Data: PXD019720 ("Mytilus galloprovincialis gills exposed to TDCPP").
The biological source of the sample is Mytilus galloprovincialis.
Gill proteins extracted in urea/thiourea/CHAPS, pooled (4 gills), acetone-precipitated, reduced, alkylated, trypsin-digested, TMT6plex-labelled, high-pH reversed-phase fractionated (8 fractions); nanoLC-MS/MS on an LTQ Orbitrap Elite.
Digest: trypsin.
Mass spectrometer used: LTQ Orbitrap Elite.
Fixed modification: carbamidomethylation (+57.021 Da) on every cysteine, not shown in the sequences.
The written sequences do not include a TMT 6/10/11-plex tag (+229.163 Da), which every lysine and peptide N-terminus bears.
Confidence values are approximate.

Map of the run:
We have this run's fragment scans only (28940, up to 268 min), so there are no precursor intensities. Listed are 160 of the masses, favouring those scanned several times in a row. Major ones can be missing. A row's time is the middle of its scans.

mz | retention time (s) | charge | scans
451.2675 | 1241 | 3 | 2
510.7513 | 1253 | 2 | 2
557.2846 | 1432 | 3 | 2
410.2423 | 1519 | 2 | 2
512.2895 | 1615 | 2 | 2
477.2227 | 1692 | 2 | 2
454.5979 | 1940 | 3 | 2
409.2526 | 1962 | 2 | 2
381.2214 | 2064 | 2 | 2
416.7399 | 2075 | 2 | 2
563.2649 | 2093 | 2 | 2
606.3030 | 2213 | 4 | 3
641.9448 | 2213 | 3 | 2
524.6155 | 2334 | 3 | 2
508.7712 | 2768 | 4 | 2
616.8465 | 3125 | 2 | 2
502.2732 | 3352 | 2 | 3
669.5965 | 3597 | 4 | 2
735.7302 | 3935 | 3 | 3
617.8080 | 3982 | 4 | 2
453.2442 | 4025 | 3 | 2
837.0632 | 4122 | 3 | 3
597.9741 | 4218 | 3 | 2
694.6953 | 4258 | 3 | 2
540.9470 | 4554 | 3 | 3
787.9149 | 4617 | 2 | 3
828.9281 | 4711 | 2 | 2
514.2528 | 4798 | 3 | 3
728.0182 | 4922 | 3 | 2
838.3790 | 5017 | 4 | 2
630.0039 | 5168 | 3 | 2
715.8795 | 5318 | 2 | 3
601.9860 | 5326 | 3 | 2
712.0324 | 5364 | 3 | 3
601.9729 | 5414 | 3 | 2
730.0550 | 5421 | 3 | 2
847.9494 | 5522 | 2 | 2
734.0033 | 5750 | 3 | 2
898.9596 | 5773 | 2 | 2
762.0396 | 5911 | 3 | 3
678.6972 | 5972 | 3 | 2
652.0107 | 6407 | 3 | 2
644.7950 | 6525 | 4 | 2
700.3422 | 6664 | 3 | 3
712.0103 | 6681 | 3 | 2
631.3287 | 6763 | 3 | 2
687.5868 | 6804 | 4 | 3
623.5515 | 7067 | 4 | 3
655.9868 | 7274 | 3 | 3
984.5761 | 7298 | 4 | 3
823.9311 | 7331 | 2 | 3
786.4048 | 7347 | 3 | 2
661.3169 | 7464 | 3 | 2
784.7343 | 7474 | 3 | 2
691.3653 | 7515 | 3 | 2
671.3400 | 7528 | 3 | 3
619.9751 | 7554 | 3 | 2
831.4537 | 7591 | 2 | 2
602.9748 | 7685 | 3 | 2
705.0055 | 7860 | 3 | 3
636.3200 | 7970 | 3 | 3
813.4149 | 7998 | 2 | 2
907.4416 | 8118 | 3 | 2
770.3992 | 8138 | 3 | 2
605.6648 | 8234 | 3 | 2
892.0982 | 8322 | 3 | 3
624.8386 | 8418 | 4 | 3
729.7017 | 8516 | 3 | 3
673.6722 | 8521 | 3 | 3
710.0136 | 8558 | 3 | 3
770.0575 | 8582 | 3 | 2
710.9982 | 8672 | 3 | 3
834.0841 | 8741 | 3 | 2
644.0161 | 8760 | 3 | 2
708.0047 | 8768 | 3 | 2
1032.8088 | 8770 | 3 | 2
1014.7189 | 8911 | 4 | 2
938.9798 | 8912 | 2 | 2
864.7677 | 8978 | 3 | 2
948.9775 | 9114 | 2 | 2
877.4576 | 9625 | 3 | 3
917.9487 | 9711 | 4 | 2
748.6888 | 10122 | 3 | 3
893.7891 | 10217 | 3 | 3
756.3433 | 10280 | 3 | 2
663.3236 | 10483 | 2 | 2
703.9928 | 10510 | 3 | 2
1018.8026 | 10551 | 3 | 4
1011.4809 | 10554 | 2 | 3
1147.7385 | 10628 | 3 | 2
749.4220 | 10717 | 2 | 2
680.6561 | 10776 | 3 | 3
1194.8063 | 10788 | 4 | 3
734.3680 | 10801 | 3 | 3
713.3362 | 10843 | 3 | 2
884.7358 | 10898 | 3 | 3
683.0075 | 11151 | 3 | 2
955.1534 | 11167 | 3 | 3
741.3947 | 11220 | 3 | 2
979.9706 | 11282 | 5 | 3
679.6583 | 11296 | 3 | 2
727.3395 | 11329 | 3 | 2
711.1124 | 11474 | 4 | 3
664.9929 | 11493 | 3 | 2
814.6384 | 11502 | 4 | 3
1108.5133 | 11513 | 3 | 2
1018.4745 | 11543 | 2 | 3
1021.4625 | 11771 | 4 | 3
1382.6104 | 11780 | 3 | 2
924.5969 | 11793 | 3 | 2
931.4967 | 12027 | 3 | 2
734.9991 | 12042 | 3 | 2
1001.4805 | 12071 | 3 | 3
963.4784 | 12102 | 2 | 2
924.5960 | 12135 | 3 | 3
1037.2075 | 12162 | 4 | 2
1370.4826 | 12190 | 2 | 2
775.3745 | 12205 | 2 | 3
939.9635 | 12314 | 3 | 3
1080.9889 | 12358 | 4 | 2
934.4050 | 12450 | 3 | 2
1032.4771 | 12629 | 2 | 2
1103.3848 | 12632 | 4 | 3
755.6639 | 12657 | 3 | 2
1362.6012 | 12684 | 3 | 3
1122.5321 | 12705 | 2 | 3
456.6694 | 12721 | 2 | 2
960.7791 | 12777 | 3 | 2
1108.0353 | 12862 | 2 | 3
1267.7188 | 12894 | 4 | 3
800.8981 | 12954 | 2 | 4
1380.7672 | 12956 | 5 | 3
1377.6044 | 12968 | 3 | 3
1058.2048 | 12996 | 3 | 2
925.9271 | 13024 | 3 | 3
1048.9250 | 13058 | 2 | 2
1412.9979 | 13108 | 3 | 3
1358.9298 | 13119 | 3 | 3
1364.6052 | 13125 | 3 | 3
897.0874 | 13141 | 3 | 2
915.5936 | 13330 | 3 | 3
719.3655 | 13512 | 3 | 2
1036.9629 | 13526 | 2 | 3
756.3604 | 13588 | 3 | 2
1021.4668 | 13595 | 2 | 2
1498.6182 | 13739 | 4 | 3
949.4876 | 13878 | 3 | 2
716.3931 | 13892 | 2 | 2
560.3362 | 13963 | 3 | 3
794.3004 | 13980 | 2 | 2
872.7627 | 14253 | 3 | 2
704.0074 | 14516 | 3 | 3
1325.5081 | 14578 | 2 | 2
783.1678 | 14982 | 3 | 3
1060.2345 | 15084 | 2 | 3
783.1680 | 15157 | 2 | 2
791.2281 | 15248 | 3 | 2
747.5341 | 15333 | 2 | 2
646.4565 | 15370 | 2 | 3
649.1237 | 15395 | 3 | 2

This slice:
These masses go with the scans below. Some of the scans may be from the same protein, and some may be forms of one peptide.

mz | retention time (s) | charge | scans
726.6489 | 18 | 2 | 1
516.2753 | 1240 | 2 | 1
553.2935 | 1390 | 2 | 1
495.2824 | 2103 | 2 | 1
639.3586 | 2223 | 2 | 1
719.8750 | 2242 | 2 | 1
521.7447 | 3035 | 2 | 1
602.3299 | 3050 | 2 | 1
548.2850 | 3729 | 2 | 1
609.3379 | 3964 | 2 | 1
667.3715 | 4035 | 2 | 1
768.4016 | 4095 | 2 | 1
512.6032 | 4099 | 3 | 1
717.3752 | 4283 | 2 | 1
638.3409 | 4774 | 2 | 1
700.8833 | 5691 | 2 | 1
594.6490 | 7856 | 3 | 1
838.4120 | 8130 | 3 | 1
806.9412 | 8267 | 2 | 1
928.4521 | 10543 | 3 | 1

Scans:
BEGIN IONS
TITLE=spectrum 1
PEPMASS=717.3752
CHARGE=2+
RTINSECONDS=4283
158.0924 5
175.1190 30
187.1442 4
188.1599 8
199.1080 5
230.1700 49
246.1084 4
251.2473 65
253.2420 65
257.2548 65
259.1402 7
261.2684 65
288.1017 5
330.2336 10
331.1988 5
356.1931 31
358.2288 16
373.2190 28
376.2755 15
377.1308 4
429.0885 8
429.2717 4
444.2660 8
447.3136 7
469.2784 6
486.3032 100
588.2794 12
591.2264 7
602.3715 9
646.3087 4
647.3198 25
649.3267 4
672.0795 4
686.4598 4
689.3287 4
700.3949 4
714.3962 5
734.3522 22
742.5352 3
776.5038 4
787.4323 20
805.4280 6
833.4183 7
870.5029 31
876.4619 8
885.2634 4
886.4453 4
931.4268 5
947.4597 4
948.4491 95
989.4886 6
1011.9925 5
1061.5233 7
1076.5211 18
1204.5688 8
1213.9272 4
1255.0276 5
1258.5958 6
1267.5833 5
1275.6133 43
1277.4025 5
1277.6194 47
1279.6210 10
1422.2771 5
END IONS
Annotated peaks: y1-NH3 = 158.0924; y1 = 175.1190; int PT = 199.1080; tag ion = 230.1700; y2-NH3 = 259.1402; a1 = 330.2336; y3-NH3 = 356.1931; b1 = 358.2288; y3 = 373.2190; int SSDS = 377.1308; y4-NH3 = 469.2784; y4 = 486.3032; b4 = 647.3198; y6 = 700.3949; b5 = 734.3522; y7 = 787.4323; a6 = 805.4280; b6 = 833.4183; b7-NH3 = 931.4268; b7 = 948.4491; y9 = 989.4886; b8 = 1061.5233; y10 = 1076.5211
ID: QSSDSVDIPTR [99%]
Protein: F-box protein 20 (MGAL_10B087766, A0A8B6FMQ7)

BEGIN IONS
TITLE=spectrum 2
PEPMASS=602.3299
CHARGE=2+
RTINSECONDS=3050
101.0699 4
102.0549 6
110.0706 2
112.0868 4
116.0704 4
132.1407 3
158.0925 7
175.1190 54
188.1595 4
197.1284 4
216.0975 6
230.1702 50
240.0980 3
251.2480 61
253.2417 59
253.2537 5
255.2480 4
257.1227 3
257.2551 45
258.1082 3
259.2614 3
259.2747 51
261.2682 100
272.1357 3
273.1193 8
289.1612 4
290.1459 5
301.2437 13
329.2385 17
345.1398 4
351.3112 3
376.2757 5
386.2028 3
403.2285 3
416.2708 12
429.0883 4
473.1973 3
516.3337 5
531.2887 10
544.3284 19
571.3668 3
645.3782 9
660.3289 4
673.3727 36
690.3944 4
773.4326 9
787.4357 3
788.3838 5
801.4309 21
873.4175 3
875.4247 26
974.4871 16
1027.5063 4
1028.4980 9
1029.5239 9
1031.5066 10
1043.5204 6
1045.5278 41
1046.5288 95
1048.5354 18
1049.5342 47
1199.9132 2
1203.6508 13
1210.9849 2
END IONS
Annotated peaks: Imm-Q = 101.0699; Imm-E = 102.0549; Imm-R-NH3 = 112.0868; y1-NH3 = 158.0925; y1 = 175.1190; tag ion = 230.1702; y2-H2O = 272.1357; y2-NH3 = 273.1193; y2 = 290.1459; y3-NH3 = 386.2028; y3 = 403.2285; a3 = 516.3337; y4 = 531.2887; b3 = 544.3284; a4 = 645.3782; y5 = 660.3289; b4 = 673.3727; a5 = 773.4326; b5 = 801.4309; precursor = 1203.6508
ID: SINEQLDR [85%]; or another sequence or form [15%]
Protein: Tripartite motif-containing protein 2/3 (MGAL_10B047366, A0A8B6G4J1)

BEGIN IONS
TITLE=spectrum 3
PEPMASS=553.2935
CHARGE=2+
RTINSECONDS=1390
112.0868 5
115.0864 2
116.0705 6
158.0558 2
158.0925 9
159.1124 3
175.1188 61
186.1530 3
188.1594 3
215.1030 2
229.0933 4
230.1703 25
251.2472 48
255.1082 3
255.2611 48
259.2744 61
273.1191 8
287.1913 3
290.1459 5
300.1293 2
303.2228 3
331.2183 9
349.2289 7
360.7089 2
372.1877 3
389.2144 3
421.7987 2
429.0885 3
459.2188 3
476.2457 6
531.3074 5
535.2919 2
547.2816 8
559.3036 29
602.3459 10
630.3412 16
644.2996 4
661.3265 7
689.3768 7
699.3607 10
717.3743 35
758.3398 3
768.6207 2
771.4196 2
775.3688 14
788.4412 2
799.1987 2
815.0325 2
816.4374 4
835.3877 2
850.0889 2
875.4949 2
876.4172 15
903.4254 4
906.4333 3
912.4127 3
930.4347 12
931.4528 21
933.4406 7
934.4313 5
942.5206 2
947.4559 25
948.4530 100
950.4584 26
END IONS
Annotated peaks: Imm-R-NH3 = 112.0868; y1-NH3 = 158.0925; y1 = 175.1188; tag ion = 230.1703; y2-NH3 = 273.1191; y2 = 290.1459; int NNA = 300.1293; a1 = 303.2228; b1 = 331.2183; y3-NH3 = 372.1877; y3 = 389.2144; y4-NH3 = 459.2188; y4 = 476.2457; a3 = 531.3074; y5 = 547.2816; b3 = 559.3036; a4 = 602.3459; b4 = 630.3412; y6-NH3 = 644.2996; y6 = 661.3265; a5 = 689.3768; b5-H2O = 699.3607; b5 = 717.3743; y7-NH3 = 758.3398; y7 = 775.3688; a6 = 788.4412; b6 = 816.4374
ID: TNNASVDR [99%]
Protein: Uncharacterized protein (MGAL_10B028609, A0A8B6DTP8)

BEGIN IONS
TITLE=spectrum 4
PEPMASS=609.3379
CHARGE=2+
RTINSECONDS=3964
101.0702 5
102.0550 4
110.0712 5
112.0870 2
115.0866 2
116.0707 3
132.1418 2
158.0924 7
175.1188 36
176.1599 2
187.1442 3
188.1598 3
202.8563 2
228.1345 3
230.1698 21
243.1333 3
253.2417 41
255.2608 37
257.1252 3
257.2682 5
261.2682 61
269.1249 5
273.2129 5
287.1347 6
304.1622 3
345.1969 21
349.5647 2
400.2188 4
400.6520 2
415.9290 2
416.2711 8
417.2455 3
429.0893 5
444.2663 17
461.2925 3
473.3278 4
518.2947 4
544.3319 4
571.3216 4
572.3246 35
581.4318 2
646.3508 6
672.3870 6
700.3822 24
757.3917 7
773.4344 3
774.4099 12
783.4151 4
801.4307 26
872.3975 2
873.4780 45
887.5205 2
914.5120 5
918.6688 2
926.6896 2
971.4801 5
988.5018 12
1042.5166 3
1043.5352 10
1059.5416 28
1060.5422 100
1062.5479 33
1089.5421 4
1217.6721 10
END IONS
Annotated peaks: Imm-Q = 101.0702; Imm-E = 102.0550; Imm-R-NH3 = 112.0870; y1-NH3 = 158.0924; y1 = 175.1188; tag ion = 230.1698; y2-NH3 = 287.1347; y2 = 304.1622; b1 = 345.1969; y3-NH3 = 400.2188; a2 = 416.2711; y3 = 417.2455; b2 = 444.2663; y4 = 518.2947; a3 = 544.3319; b3 = 572.3246; y5 = 646.3508; a4 = 672.3870; b4 = 700.3822; a5 = 773.4344; y6 = 774.4099; b5-H2O = 783.4151; b5 = 801.4307; y7 = 873.4780; b6 = 914.5120; precursor = 1217.6721
ID: DVQQTLER [99%]
Protein: Uncharacterized protein (MGAL_10B004440, A0A8B6GZH6)

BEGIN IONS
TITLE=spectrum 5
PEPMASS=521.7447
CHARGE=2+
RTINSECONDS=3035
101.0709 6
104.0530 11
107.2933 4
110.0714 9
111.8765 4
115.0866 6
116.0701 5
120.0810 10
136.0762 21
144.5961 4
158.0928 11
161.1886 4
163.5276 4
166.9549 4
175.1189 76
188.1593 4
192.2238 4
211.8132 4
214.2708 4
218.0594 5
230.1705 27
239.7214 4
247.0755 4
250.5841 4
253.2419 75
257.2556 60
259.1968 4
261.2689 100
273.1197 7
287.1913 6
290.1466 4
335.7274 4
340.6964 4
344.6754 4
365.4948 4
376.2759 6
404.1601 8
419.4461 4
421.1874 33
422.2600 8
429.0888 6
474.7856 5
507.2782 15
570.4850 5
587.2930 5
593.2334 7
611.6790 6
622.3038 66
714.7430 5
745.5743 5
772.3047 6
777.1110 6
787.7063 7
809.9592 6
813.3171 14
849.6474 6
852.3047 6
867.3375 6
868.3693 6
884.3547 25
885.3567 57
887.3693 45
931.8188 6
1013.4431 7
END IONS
Annotated peaks: Imm-M = 104.0530; Imm-Y = 136.0762; y1-NH3 = 158.0928; y1 = 175.1189; tag ion = 230.1705; a1 = 259.1968; y2-NH3 = 273.1197; b1 = 287.1913; y2 = 290.1466; y3-NH3 = 404.1601; y3 = 421.1874; a2 = 422.2600; b3 = 507.2782; y5 = 593.2334; b4 = 622.3038; b6 = 868.3693
ID: GYGDMDR [98%]
Protein: Uncharacterized protein (MGAL_10B028609, A0A8B6DTP8)

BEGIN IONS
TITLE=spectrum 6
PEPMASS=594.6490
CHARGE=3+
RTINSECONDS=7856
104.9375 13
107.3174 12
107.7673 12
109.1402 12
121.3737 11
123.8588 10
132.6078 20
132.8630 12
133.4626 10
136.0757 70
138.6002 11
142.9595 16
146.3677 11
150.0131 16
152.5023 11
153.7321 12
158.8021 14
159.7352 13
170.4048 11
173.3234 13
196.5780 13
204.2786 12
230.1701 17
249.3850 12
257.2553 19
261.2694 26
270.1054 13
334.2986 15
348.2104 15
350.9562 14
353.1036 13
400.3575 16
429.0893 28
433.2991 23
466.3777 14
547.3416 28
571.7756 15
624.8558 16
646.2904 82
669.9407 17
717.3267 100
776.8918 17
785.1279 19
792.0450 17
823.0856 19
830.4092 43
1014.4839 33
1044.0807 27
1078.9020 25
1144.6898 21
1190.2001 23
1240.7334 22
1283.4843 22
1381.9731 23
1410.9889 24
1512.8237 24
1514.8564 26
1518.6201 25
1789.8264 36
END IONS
Annotated peaks: Imm-Y = 136.0757; tag ion = 230.1701; y2 = 433.2991; y3 = 547.3416; b4 = 646.2904; b5 = 717.3267; b6 = 830.4092
ID: DADDAIYELNGK [90%]
Protein: a variant or close relative of Splicing factor, arginine/serine-rich 4/5/6 (MGAL_10B087037, A0A8B6FSC3)

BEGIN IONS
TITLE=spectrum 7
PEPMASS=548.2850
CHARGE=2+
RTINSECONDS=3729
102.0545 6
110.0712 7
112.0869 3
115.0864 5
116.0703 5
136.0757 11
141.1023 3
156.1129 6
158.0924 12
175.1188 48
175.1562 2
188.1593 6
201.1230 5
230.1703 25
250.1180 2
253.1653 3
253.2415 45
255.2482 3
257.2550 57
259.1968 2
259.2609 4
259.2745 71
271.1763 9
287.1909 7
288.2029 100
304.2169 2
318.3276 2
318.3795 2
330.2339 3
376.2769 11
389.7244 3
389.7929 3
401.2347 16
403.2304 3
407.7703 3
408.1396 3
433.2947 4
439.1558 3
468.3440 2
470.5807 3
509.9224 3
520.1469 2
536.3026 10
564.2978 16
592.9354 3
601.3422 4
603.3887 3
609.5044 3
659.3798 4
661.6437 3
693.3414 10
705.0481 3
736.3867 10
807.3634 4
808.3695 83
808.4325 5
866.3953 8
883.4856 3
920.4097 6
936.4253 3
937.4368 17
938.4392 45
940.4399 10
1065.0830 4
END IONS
Annotated peaks: Imm-E = 102.0545; Imm-R-NH3 = 112.0869; Imm-Y = 136.0757; y1-NH3 = 158.0924; y1 = 175.1188; tag ion = 230.1703; a1 = 259.1968; y2-NH3 = 271.1763; b1 = 287.1909; y2 = 288.2029; b2 = 401.2347; y3 = 403.2304; int YED = 408.1396; a3 = 536.3026; b3 = 564.2978; b4 = 693.3414; b5 = 808.3695
ID: GNYEDLR [98%]
Protein: Uncharacterized protein (MGAL_10B086313, A0A8B6H7L9)

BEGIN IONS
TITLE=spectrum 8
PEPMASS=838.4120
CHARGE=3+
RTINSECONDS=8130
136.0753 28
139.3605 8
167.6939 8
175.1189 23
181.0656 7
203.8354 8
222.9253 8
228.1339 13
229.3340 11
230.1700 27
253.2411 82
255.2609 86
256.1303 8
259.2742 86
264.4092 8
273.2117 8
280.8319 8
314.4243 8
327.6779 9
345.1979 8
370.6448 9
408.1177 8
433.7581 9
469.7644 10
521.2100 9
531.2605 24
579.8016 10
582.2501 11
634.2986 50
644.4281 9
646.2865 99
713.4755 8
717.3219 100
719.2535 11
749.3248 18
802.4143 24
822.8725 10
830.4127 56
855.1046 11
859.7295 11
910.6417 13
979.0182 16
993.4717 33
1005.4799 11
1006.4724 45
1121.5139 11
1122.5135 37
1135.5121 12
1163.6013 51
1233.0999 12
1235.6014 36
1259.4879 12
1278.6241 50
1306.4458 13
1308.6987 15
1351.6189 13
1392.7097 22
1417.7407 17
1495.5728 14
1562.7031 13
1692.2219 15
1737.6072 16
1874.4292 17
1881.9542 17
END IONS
Compared with scan 6, the neutral mass is about 731.29 Da heavier. Recurring here: scan 6's b4, b5 and b6. Shifted by that mass: that scan's y3 to 1278.6241 (y9 here).
Annotated peaks: Imm-Y = 136.0753; y1 = 175.1189; tag ion = 230.1700; b1 = 345.1979; y4 = 521.2100; b3 = 531.2605; y5 = 634.2986; b4 = 646.2865; b5 = 717.3219; y6 = 749.3248; a6 = 802.4143; b6 = 830.4127; b7 = 993.4717; b8 = 1122.5135; y8 = 1163.6013; b9 = 1235.6014; y9 = 1278.6241
ID: DADDAIYELN(+0.98)GKDLCGER [90%]
Protein: a variant or close relative of Splicing factor, arginine/serine-rich 4/5/6 (MGAL_10B087037, A0A8B6FSC3)

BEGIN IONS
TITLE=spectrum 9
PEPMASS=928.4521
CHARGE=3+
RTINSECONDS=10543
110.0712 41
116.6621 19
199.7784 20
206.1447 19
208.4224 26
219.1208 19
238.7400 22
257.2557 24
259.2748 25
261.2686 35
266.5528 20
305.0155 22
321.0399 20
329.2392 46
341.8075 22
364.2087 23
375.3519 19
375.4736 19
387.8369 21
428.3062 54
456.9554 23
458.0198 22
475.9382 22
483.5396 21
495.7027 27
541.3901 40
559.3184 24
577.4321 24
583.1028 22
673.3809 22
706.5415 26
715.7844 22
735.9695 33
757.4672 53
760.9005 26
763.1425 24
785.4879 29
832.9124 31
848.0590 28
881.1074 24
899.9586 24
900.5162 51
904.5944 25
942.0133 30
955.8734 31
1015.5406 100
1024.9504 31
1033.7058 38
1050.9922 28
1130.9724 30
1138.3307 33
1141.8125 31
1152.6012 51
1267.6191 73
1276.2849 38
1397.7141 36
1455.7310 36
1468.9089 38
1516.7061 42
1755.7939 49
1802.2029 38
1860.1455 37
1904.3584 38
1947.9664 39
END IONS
Annotated peaks: Imm-H = 110.0712; b1 = 329.2392; b2 = 428.3062; b3 = 541.3901; y5 = 559.3184; b5 = 757.4672; y7 = 785.4879; y8 = 900.5162; y9 = 1015.5406; y10 = 1152.6012; y11 = 1267.6191; b12 = 1516.7061
ID: VVITDEGDDDDLDHDDLLAEAIR [90%]
Protein: Erythrocyte membrane protein band 4.1 (MGAL_10B088101, A0A8B6FT17)

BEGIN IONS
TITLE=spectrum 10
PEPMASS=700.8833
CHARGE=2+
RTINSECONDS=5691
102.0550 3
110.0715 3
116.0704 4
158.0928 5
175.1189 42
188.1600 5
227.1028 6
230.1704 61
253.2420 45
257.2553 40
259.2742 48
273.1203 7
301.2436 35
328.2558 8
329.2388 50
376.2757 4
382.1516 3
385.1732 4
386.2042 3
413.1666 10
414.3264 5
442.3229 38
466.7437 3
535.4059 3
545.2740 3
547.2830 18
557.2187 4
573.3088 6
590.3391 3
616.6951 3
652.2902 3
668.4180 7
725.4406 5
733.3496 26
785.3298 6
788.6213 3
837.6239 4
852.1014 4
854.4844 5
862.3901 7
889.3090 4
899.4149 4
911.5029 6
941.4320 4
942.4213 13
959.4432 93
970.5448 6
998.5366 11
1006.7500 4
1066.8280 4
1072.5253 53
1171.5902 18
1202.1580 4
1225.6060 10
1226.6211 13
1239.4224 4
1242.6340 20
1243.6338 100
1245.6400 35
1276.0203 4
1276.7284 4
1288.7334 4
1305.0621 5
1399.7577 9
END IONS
Annotated peaks: Imm-E = 102.0550; y1-NH3 = 158.0928; y1 = 175.1189; int PE = 227.1028; tag ion = 230.1704; y2-NH3 = 273.1203; a1 = 301.2436; b1 = 329.2388; y3-NH3 = 386.2042; int PEGE = 413.1666; a2 = 414.3264; b2 = 442.3229; y5 = 547.2830; int PEGEGS = 557.2187; b4 = 668.4180; b5 = 725.4406; y7 = 733.3496; b6 = 854.4844; y8 = 862.3901; b7 = 911.5029; y9-H2O = 941.4320; y9-NH3 = 942.4213; y9 = 959.4432; a8 = 970.5448; b8 = 998.5366; y10 = 1072.5253
ID: VLPEGEGSIDR [99%]
Protein: Erythrocyte membrane protein band 4.1 (MGAL_10B088101, A0A8B6FT17)

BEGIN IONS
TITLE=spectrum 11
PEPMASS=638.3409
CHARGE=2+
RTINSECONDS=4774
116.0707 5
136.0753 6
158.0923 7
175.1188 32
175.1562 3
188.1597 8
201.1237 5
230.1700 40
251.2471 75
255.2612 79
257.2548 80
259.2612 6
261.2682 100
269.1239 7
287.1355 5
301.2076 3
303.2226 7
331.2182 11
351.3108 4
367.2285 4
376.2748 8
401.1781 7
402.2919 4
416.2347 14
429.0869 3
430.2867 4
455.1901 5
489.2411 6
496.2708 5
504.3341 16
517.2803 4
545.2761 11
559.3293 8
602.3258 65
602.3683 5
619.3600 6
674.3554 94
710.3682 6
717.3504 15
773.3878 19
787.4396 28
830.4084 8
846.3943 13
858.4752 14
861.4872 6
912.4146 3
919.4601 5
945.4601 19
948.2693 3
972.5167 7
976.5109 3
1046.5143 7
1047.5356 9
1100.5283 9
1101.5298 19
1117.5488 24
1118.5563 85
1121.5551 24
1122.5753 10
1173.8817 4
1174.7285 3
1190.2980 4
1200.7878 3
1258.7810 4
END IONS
Annotated peaks: y1-NH3 = 158.0923; y1 = 175.1188; tag ion = 230.1700; a1 = 303.2226; b1 = 331.2182; y4 = 489.2411; b3 = 559.3293; y5 = 602.3258; b4 = 674.3554; y6 = 717.3504; b5 = 787.4396; y8 = 945.4601
ID: TLDDLDAQR [60%]; or another sequence or form [40%]
Protein: Cubilin (MGAL_10B031427, A0A8B6HKI1), if the peptide is right
Looks chimeric with: ADELDGAK (2+, m/z 638.86): y1 = 376.2748; b2 = 416.2347; y3 = 504.3341; b3 = 545.2761; y4 = 619.3600; b5 = 773.3878; b6 = 830.4084; y6 = 861.4872; y7 = 976.5109

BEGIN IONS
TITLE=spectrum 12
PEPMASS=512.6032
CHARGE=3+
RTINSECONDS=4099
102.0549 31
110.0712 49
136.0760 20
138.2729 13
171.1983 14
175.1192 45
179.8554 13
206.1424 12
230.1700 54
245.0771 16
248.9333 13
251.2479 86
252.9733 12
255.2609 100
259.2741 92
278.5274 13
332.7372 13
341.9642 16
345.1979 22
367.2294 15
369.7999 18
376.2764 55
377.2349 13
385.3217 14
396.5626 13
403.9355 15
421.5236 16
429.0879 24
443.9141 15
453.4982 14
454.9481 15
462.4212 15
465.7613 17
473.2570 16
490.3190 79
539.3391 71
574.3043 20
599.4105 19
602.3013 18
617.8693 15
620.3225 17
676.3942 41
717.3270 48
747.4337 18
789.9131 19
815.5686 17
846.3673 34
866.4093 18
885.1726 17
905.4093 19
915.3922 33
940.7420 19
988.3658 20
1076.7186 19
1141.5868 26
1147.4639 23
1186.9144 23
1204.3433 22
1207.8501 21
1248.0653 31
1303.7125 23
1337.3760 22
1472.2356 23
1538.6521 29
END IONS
Annotated peaks: Imm-E = 102.0549; tag ion = 230.1700; b1 = 345.1979; y1 = 376.2764; b2 = 473.2570; y2 = 490.3190; a3 = 574.3043; b3 = 602.3013; b4 = 717.3270; b5 = 846.3673; b6-H2O = 915.3922
ID: DQEDESLNK [99%]
Protein: Rho GDP-dissociation inhibitor 3 (MGAL_10B057277, A0A8B6CIZ4)

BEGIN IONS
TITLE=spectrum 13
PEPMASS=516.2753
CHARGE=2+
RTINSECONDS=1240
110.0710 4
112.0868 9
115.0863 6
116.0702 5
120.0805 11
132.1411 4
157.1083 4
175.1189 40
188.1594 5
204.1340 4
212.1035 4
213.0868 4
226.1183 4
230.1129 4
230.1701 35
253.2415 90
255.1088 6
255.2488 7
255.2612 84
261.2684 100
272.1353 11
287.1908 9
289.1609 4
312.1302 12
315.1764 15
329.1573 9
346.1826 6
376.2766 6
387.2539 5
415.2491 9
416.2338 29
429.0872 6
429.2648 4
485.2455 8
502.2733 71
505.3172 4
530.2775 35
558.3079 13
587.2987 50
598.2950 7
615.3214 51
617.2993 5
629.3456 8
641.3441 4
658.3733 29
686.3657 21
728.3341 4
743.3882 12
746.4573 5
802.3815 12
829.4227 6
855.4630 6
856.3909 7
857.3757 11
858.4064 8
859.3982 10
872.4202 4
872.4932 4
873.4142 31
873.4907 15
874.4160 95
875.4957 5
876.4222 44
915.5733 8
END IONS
Annotated peaks: Imm-R-NH3 = 112.0868; y1-H2O = 157.1083; y1 = 175.1189; tag ion = 230.1701; y2-NH3 = 272.1353; b1 = 287.1908; y2 = 289.1609; y3-NH3 = 329.1573; y3 = 346.1826; a2 = 387.2539; b2 = 415.2491; y5-NH3 = 485.2455; y5 = 502.2733; b3 = 530.2775; b4 = 587.2987; y6 = 617.2993; a5 = 658.3733; b5 = 686.3657; y7-NH3 = 728.3341; b6 = 743.3882
ID: GQN(+0.98)GVGNR [99%]
Protein: Tetratricopeptide repeat protein 29 (MGAL_10B037325, A0A8B6CZ75)

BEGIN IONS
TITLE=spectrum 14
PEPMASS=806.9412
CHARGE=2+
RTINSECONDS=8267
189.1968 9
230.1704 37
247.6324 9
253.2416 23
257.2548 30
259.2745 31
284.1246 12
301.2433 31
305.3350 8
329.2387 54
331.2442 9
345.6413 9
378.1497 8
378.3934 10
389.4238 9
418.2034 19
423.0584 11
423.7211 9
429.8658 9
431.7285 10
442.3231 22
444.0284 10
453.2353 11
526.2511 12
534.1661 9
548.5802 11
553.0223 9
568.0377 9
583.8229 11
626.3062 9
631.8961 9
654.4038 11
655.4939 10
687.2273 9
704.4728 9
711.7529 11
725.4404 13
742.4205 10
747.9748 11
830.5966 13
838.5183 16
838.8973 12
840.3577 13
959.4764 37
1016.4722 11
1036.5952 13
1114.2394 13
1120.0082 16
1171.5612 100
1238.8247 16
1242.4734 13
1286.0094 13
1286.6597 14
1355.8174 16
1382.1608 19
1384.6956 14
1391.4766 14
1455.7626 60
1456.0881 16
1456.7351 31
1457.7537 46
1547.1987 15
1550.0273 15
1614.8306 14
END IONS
Annotated peaks: tag ion = 230.1704; int PDA = 284.1246; a1 = 301.2433; b1 = 329.2387; y3 = 418.2034; b2 = 442.3231; int PDALE = 526.2511; b4 = 654.4038; b5 = 725.4404; b6 = 838.5183; y8 = 959.4764; y10 = 1171.5612
ID: VIPDALEVENER [99%]
Protein: Lethal(2) giant larvae protein (MGAL_10B072131, A0A8B6C4P6)

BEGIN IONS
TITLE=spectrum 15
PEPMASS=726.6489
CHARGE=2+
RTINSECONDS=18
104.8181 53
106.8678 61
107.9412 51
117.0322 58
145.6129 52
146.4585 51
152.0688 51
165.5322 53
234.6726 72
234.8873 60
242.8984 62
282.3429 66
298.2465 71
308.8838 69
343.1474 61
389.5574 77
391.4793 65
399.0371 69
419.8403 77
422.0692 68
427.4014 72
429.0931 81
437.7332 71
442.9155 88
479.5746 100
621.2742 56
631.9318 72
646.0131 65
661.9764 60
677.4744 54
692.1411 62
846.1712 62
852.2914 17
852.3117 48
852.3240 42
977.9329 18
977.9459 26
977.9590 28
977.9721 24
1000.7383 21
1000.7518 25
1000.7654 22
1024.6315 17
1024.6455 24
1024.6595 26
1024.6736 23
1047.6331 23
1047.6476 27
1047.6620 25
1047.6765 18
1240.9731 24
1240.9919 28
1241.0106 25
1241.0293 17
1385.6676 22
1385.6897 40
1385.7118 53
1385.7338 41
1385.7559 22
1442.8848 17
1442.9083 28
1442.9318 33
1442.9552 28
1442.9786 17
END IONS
Annotated peaks: none
ID: unassigned

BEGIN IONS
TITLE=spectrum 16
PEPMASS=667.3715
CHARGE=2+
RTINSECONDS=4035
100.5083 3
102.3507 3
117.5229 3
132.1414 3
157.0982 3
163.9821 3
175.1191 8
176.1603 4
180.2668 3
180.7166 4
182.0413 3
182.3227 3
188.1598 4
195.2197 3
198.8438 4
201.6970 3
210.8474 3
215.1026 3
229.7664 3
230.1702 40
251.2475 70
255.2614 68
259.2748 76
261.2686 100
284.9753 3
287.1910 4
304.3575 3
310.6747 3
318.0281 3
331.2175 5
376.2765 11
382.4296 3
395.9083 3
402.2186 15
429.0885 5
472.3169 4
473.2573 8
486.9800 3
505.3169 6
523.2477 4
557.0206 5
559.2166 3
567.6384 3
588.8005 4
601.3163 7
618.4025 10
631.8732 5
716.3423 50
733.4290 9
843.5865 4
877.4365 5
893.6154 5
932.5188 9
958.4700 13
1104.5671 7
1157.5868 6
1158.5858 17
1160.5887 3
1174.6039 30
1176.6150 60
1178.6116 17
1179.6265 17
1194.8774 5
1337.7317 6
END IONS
Annotated peaks: tag ion = 230.1702; b1 = 287.1910; y1 = 376.2765; b2 = 402.2186; b3 = 473.2573; y2 = 505.3169; b4 = 601.3163; y3 = 618.4025; b5 = 716.3423; y4 = 733.4290; y6 = 932.5188; b7 = 958.4700
ID: GDAQDIEK [99%]
Protein: Chaperonin GroEL (MGAL_10B065034, A0A8B6GSX9)

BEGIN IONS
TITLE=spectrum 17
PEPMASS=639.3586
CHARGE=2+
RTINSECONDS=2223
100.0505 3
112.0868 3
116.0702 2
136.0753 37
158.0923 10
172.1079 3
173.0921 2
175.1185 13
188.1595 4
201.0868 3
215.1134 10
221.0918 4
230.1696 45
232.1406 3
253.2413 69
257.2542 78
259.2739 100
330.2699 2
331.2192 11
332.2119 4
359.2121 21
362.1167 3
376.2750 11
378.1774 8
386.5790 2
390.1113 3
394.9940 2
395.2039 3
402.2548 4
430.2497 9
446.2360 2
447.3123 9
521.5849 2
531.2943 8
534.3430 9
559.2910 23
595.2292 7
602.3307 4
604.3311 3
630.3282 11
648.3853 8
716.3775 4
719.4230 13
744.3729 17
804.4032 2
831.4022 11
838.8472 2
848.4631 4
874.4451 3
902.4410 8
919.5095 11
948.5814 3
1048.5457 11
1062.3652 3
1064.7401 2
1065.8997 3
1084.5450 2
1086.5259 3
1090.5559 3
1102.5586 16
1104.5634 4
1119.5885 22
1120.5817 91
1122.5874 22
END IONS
Annotated peaks: tag ion = 230.1696; a1 = 331.2192; b1 = 359.2121; y1 = 376.2750; a2 = 402.2548; b2 = 430.2497; y2 = 447.3123; a3 = 531.2943; y3 = 534.3430; b3 = 559.2910; a4 = 602.3307; b4 = 630.3282; y4 = 648.3853; a5 = 716.3775; y5 = 719.4230; b5 = 744.3729; b6 = 831.4022; y6 = 848.4631; a7 = 874.4451; b7 = 902.4410; y7 = 919.5095
ID: EAEANSAK [99%]
Protein: Band 7 domain-containing protein (MGAL_10B043190, A0A8B6GGD0)

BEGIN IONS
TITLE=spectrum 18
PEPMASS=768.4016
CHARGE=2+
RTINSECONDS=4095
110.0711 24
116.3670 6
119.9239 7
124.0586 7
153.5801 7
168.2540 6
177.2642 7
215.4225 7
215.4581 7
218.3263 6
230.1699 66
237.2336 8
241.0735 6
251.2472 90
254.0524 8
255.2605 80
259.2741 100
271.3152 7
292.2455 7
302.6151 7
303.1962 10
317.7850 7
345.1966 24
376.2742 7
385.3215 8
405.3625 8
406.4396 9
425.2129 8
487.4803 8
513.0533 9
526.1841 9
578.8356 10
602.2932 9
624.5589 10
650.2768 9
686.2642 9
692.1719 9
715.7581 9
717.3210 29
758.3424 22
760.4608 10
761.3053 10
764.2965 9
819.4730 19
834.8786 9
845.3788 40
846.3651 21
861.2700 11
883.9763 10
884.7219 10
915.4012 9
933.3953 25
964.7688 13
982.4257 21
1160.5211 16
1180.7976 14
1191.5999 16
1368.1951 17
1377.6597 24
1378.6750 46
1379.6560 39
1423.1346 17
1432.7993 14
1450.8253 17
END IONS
Same neutral mass as scan 12, in a different charge state and at about the same time. Shared peaks include that scan's b1, b3, b4, b5 and y1.
Annotated peaks: tag ion = 230.1699; b1 = 345.1966; y1 = 376.2742; b3 = 602.2932; b4 = 717.3210; y5 = 819.4730; b5 = 846.3651; b6 = 933.3953; b8 = 1160.5211; y8 = 1191.5999
ID: DQEDESLNK [98%]
Protein: Rho GDP-dissociation inhibitor 3 (MGAL_10B057277, A0A8B6CIZ4)

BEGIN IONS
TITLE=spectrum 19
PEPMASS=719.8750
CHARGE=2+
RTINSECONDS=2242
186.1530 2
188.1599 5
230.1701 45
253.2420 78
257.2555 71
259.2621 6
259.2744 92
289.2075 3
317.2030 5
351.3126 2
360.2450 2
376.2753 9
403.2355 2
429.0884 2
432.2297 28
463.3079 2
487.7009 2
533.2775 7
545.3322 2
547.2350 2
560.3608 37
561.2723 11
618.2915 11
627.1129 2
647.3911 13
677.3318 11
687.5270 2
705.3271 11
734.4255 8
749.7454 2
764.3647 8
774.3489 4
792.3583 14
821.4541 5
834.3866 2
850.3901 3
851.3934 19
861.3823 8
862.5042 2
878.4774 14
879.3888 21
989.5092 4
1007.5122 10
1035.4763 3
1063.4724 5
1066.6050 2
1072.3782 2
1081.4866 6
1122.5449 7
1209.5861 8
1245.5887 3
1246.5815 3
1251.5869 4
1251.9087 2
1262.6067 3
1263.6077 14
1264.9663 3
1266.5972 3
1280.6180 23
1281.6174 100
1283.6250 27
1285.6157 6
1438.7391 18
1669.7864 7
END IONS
Annotated peaks: tag ion = 230.1701; a1 = 289.2075; b1 = 317.2030; y1 = 376.2753; b2 = 432.2297; y2 = 463.3079; a3 = 533.2775; y3 = 560.3608; b3 = 561.2723; b4 = 618.2915; y4 = 647.3911; a5 = 677.3318; b5 = 705.3271; y5 = 734.4255; a6 = 764.3647; b6-H2O = 774.3489; b6 = 792.3583; y6 = 821.4541; a7 = 851.3934; b7-H2O = 861.3823; y7 = 878.4774; b7 = 879.3888; y8-H2O = 989.5092; y8 = 1007.5122; a9 = 1035.4763; b9 = 1063.4724; y9 = 1122.5449; precursor = 1438.7391
ID: SDEGSSSPSK [99%]
Protein: Lethal(2) giant larvae protein (MGAL_10B072131, A0A8B6C4P6)

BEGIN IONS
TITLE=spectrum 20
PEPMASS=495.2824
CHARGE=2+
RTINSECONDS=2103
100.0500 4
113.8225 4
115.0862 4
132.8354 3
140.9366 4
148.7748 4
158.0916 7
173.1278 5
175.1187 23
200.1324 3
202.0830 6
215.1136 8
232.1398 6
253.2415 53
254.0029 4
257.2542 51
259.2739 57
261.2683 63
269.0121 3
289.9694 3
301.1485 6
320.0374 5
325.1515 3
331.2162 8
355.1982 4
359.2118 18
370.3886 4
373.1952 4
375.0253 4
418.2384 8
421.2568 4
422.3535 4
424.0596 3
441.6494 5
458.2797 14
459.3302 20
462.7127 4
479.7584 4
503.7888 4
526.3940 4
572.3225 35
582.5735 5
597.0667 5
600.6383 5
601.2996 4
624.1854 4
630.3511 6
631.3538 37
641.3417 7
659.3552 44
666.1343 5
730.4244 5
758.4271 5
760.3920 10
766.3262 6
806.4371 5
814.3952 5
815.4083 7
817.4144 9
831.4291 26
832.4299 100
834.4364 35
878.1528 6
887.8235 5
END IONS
Annotated peaks: y1-NH3 = 158.0916; y1 = 175.1187; y2-NH3 = 215.1136; y2 = 232.1398; int VNS = 301.1485; a1 = 331.2162; b1 = 359.2118; y4 = 418.2384; b2 = 458.2797; b3 = 572.3225; y6 = 631.3538; b4-H2O = 641.3417; b4 = 659.3552; a5 = 730.4244; b5 = 758.4271
ID: EVNSVGR [99%]
Protein: Uncharacterized protein (MGAL_10B025606, A0A8B6HJK9)

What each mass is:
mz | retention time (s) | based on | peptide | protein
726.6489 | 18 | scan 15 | no label | -
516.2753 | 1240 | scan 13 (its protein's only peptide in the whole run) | GQN(+0.98)GVGNR | Tetratricopeptide repeat protein 29 (A0A8B6CZ75) (rests on one peptide)
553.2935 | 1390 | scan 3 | TNNASVDR | Uncharacterized protein (A0A8B6DTP8)
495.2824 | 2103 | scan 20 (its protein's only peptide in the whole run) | EVNSVGR | Uncharacterized protein (A0A8B6HJK9) (rests on one peptide)
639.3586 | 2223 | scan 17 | EAEANSAK | Band 7 domain-containing protein (A0A8B6GGD0)
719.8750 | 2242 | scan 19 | SDEGSSSPSK | Lethal(2) giant larvae protein (A0A8B6C4P6)
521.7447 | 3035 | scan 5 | GYGDMDR | Uncharacterized protein (A0A8B6DTP8)
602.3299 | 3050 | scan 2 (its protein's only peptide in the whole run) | SINEQLDR | Tripartite motif-containing protein 2/3 (A0A8B6G4J1) (rests on one peptide)
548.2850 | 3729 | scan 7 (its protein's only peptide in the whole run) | GNYEDLR | Uncharacterized protein (A0A8B6H7L9) (rests on one peptide)
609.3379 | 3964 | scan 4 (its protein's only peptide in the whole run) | DVQQTLER | Uncharacterized protein (A0A8B6GZH6) (rests on one peptide)
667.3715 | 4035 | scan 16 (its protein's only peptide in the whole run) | GDAQDIEK | Chaperonin GroEL (A0A8B6GSX9) (rests on one peptide)
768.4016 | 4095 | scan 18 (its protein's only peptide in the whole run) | DQEDESLNK | Rho GDP-dissociation inhibitor 3 (A0A8B6CIZ4) (rests on one peptide)
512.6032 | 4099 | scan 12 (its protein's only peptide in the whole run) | DQEDESLNK | Rho GDP-dissociation inhibitor 3 (A0A8B6CIZ4) (rests on one peptide)
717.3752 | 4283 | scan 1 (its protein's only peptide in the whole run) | QSSDSVDIPTR | F-box protein 20 (A0A8B6FMQ7) (rests on one peptide)
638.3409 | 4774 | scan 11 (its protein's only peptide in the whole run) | TLDDLDAQR (uncertain) | Cubilin (A0A8B6HKI1), if the peptide is right (rests on one peptide)
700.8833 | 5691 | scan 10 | VLPEGEGSIDR | Erythrocyte membrane protein band 4.1 (A0A8B6FT17)
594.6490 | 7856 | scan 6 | DADDAIYELNGK | a variant or close relative of Splicing factor, arginine/serine-rich 4/5/6 (A0A8B6FSC3)
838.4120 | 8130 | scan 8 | DADDAIYELN(+0.98)GKDLCGER | a variant or close relative of Splicing factor, arginine/serine-rich 4/5/6 (A0A8B6FSC3)
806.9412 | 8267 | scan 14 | VIPDALEVENER | Lethal(2) giant larvae protein (A0A8B6C4P6)
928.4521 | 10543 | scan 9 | VVITDEGDDDDLDHDDLLAEAIR | Erythrocyte membrane protein band 4.1 (A0A8B6FT17)

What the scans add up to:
- Scans 3 and 5: 2 peptides of Uncharacterized protein (MGAL_10B028609, A0A8B6DTP8). These scans cover residues 106-112 and 412-419 of its 476 residues.
- Scans 6 and 8: 2 peptides of Splicing factor, arginine/serine-rich 4/5/6 (MGAL_10B087037, A0A8B6FSC3) or of its close relatives.
- Scans 9 and 10: 2 peptides of Erythrocyte membrane protein band 4.1 (MGAL_10B088101, A0A8B6FT17). These scans cover residues 874-884 and 965-987 of its 1012 residues.
- Scans 14 and 19: 2 peptides of Lethal(2) giant larvae protein (MGAL_10B072131, A0A8B6C4P6). These scans cover residues 401-410 and 462-473 of its 789 residues.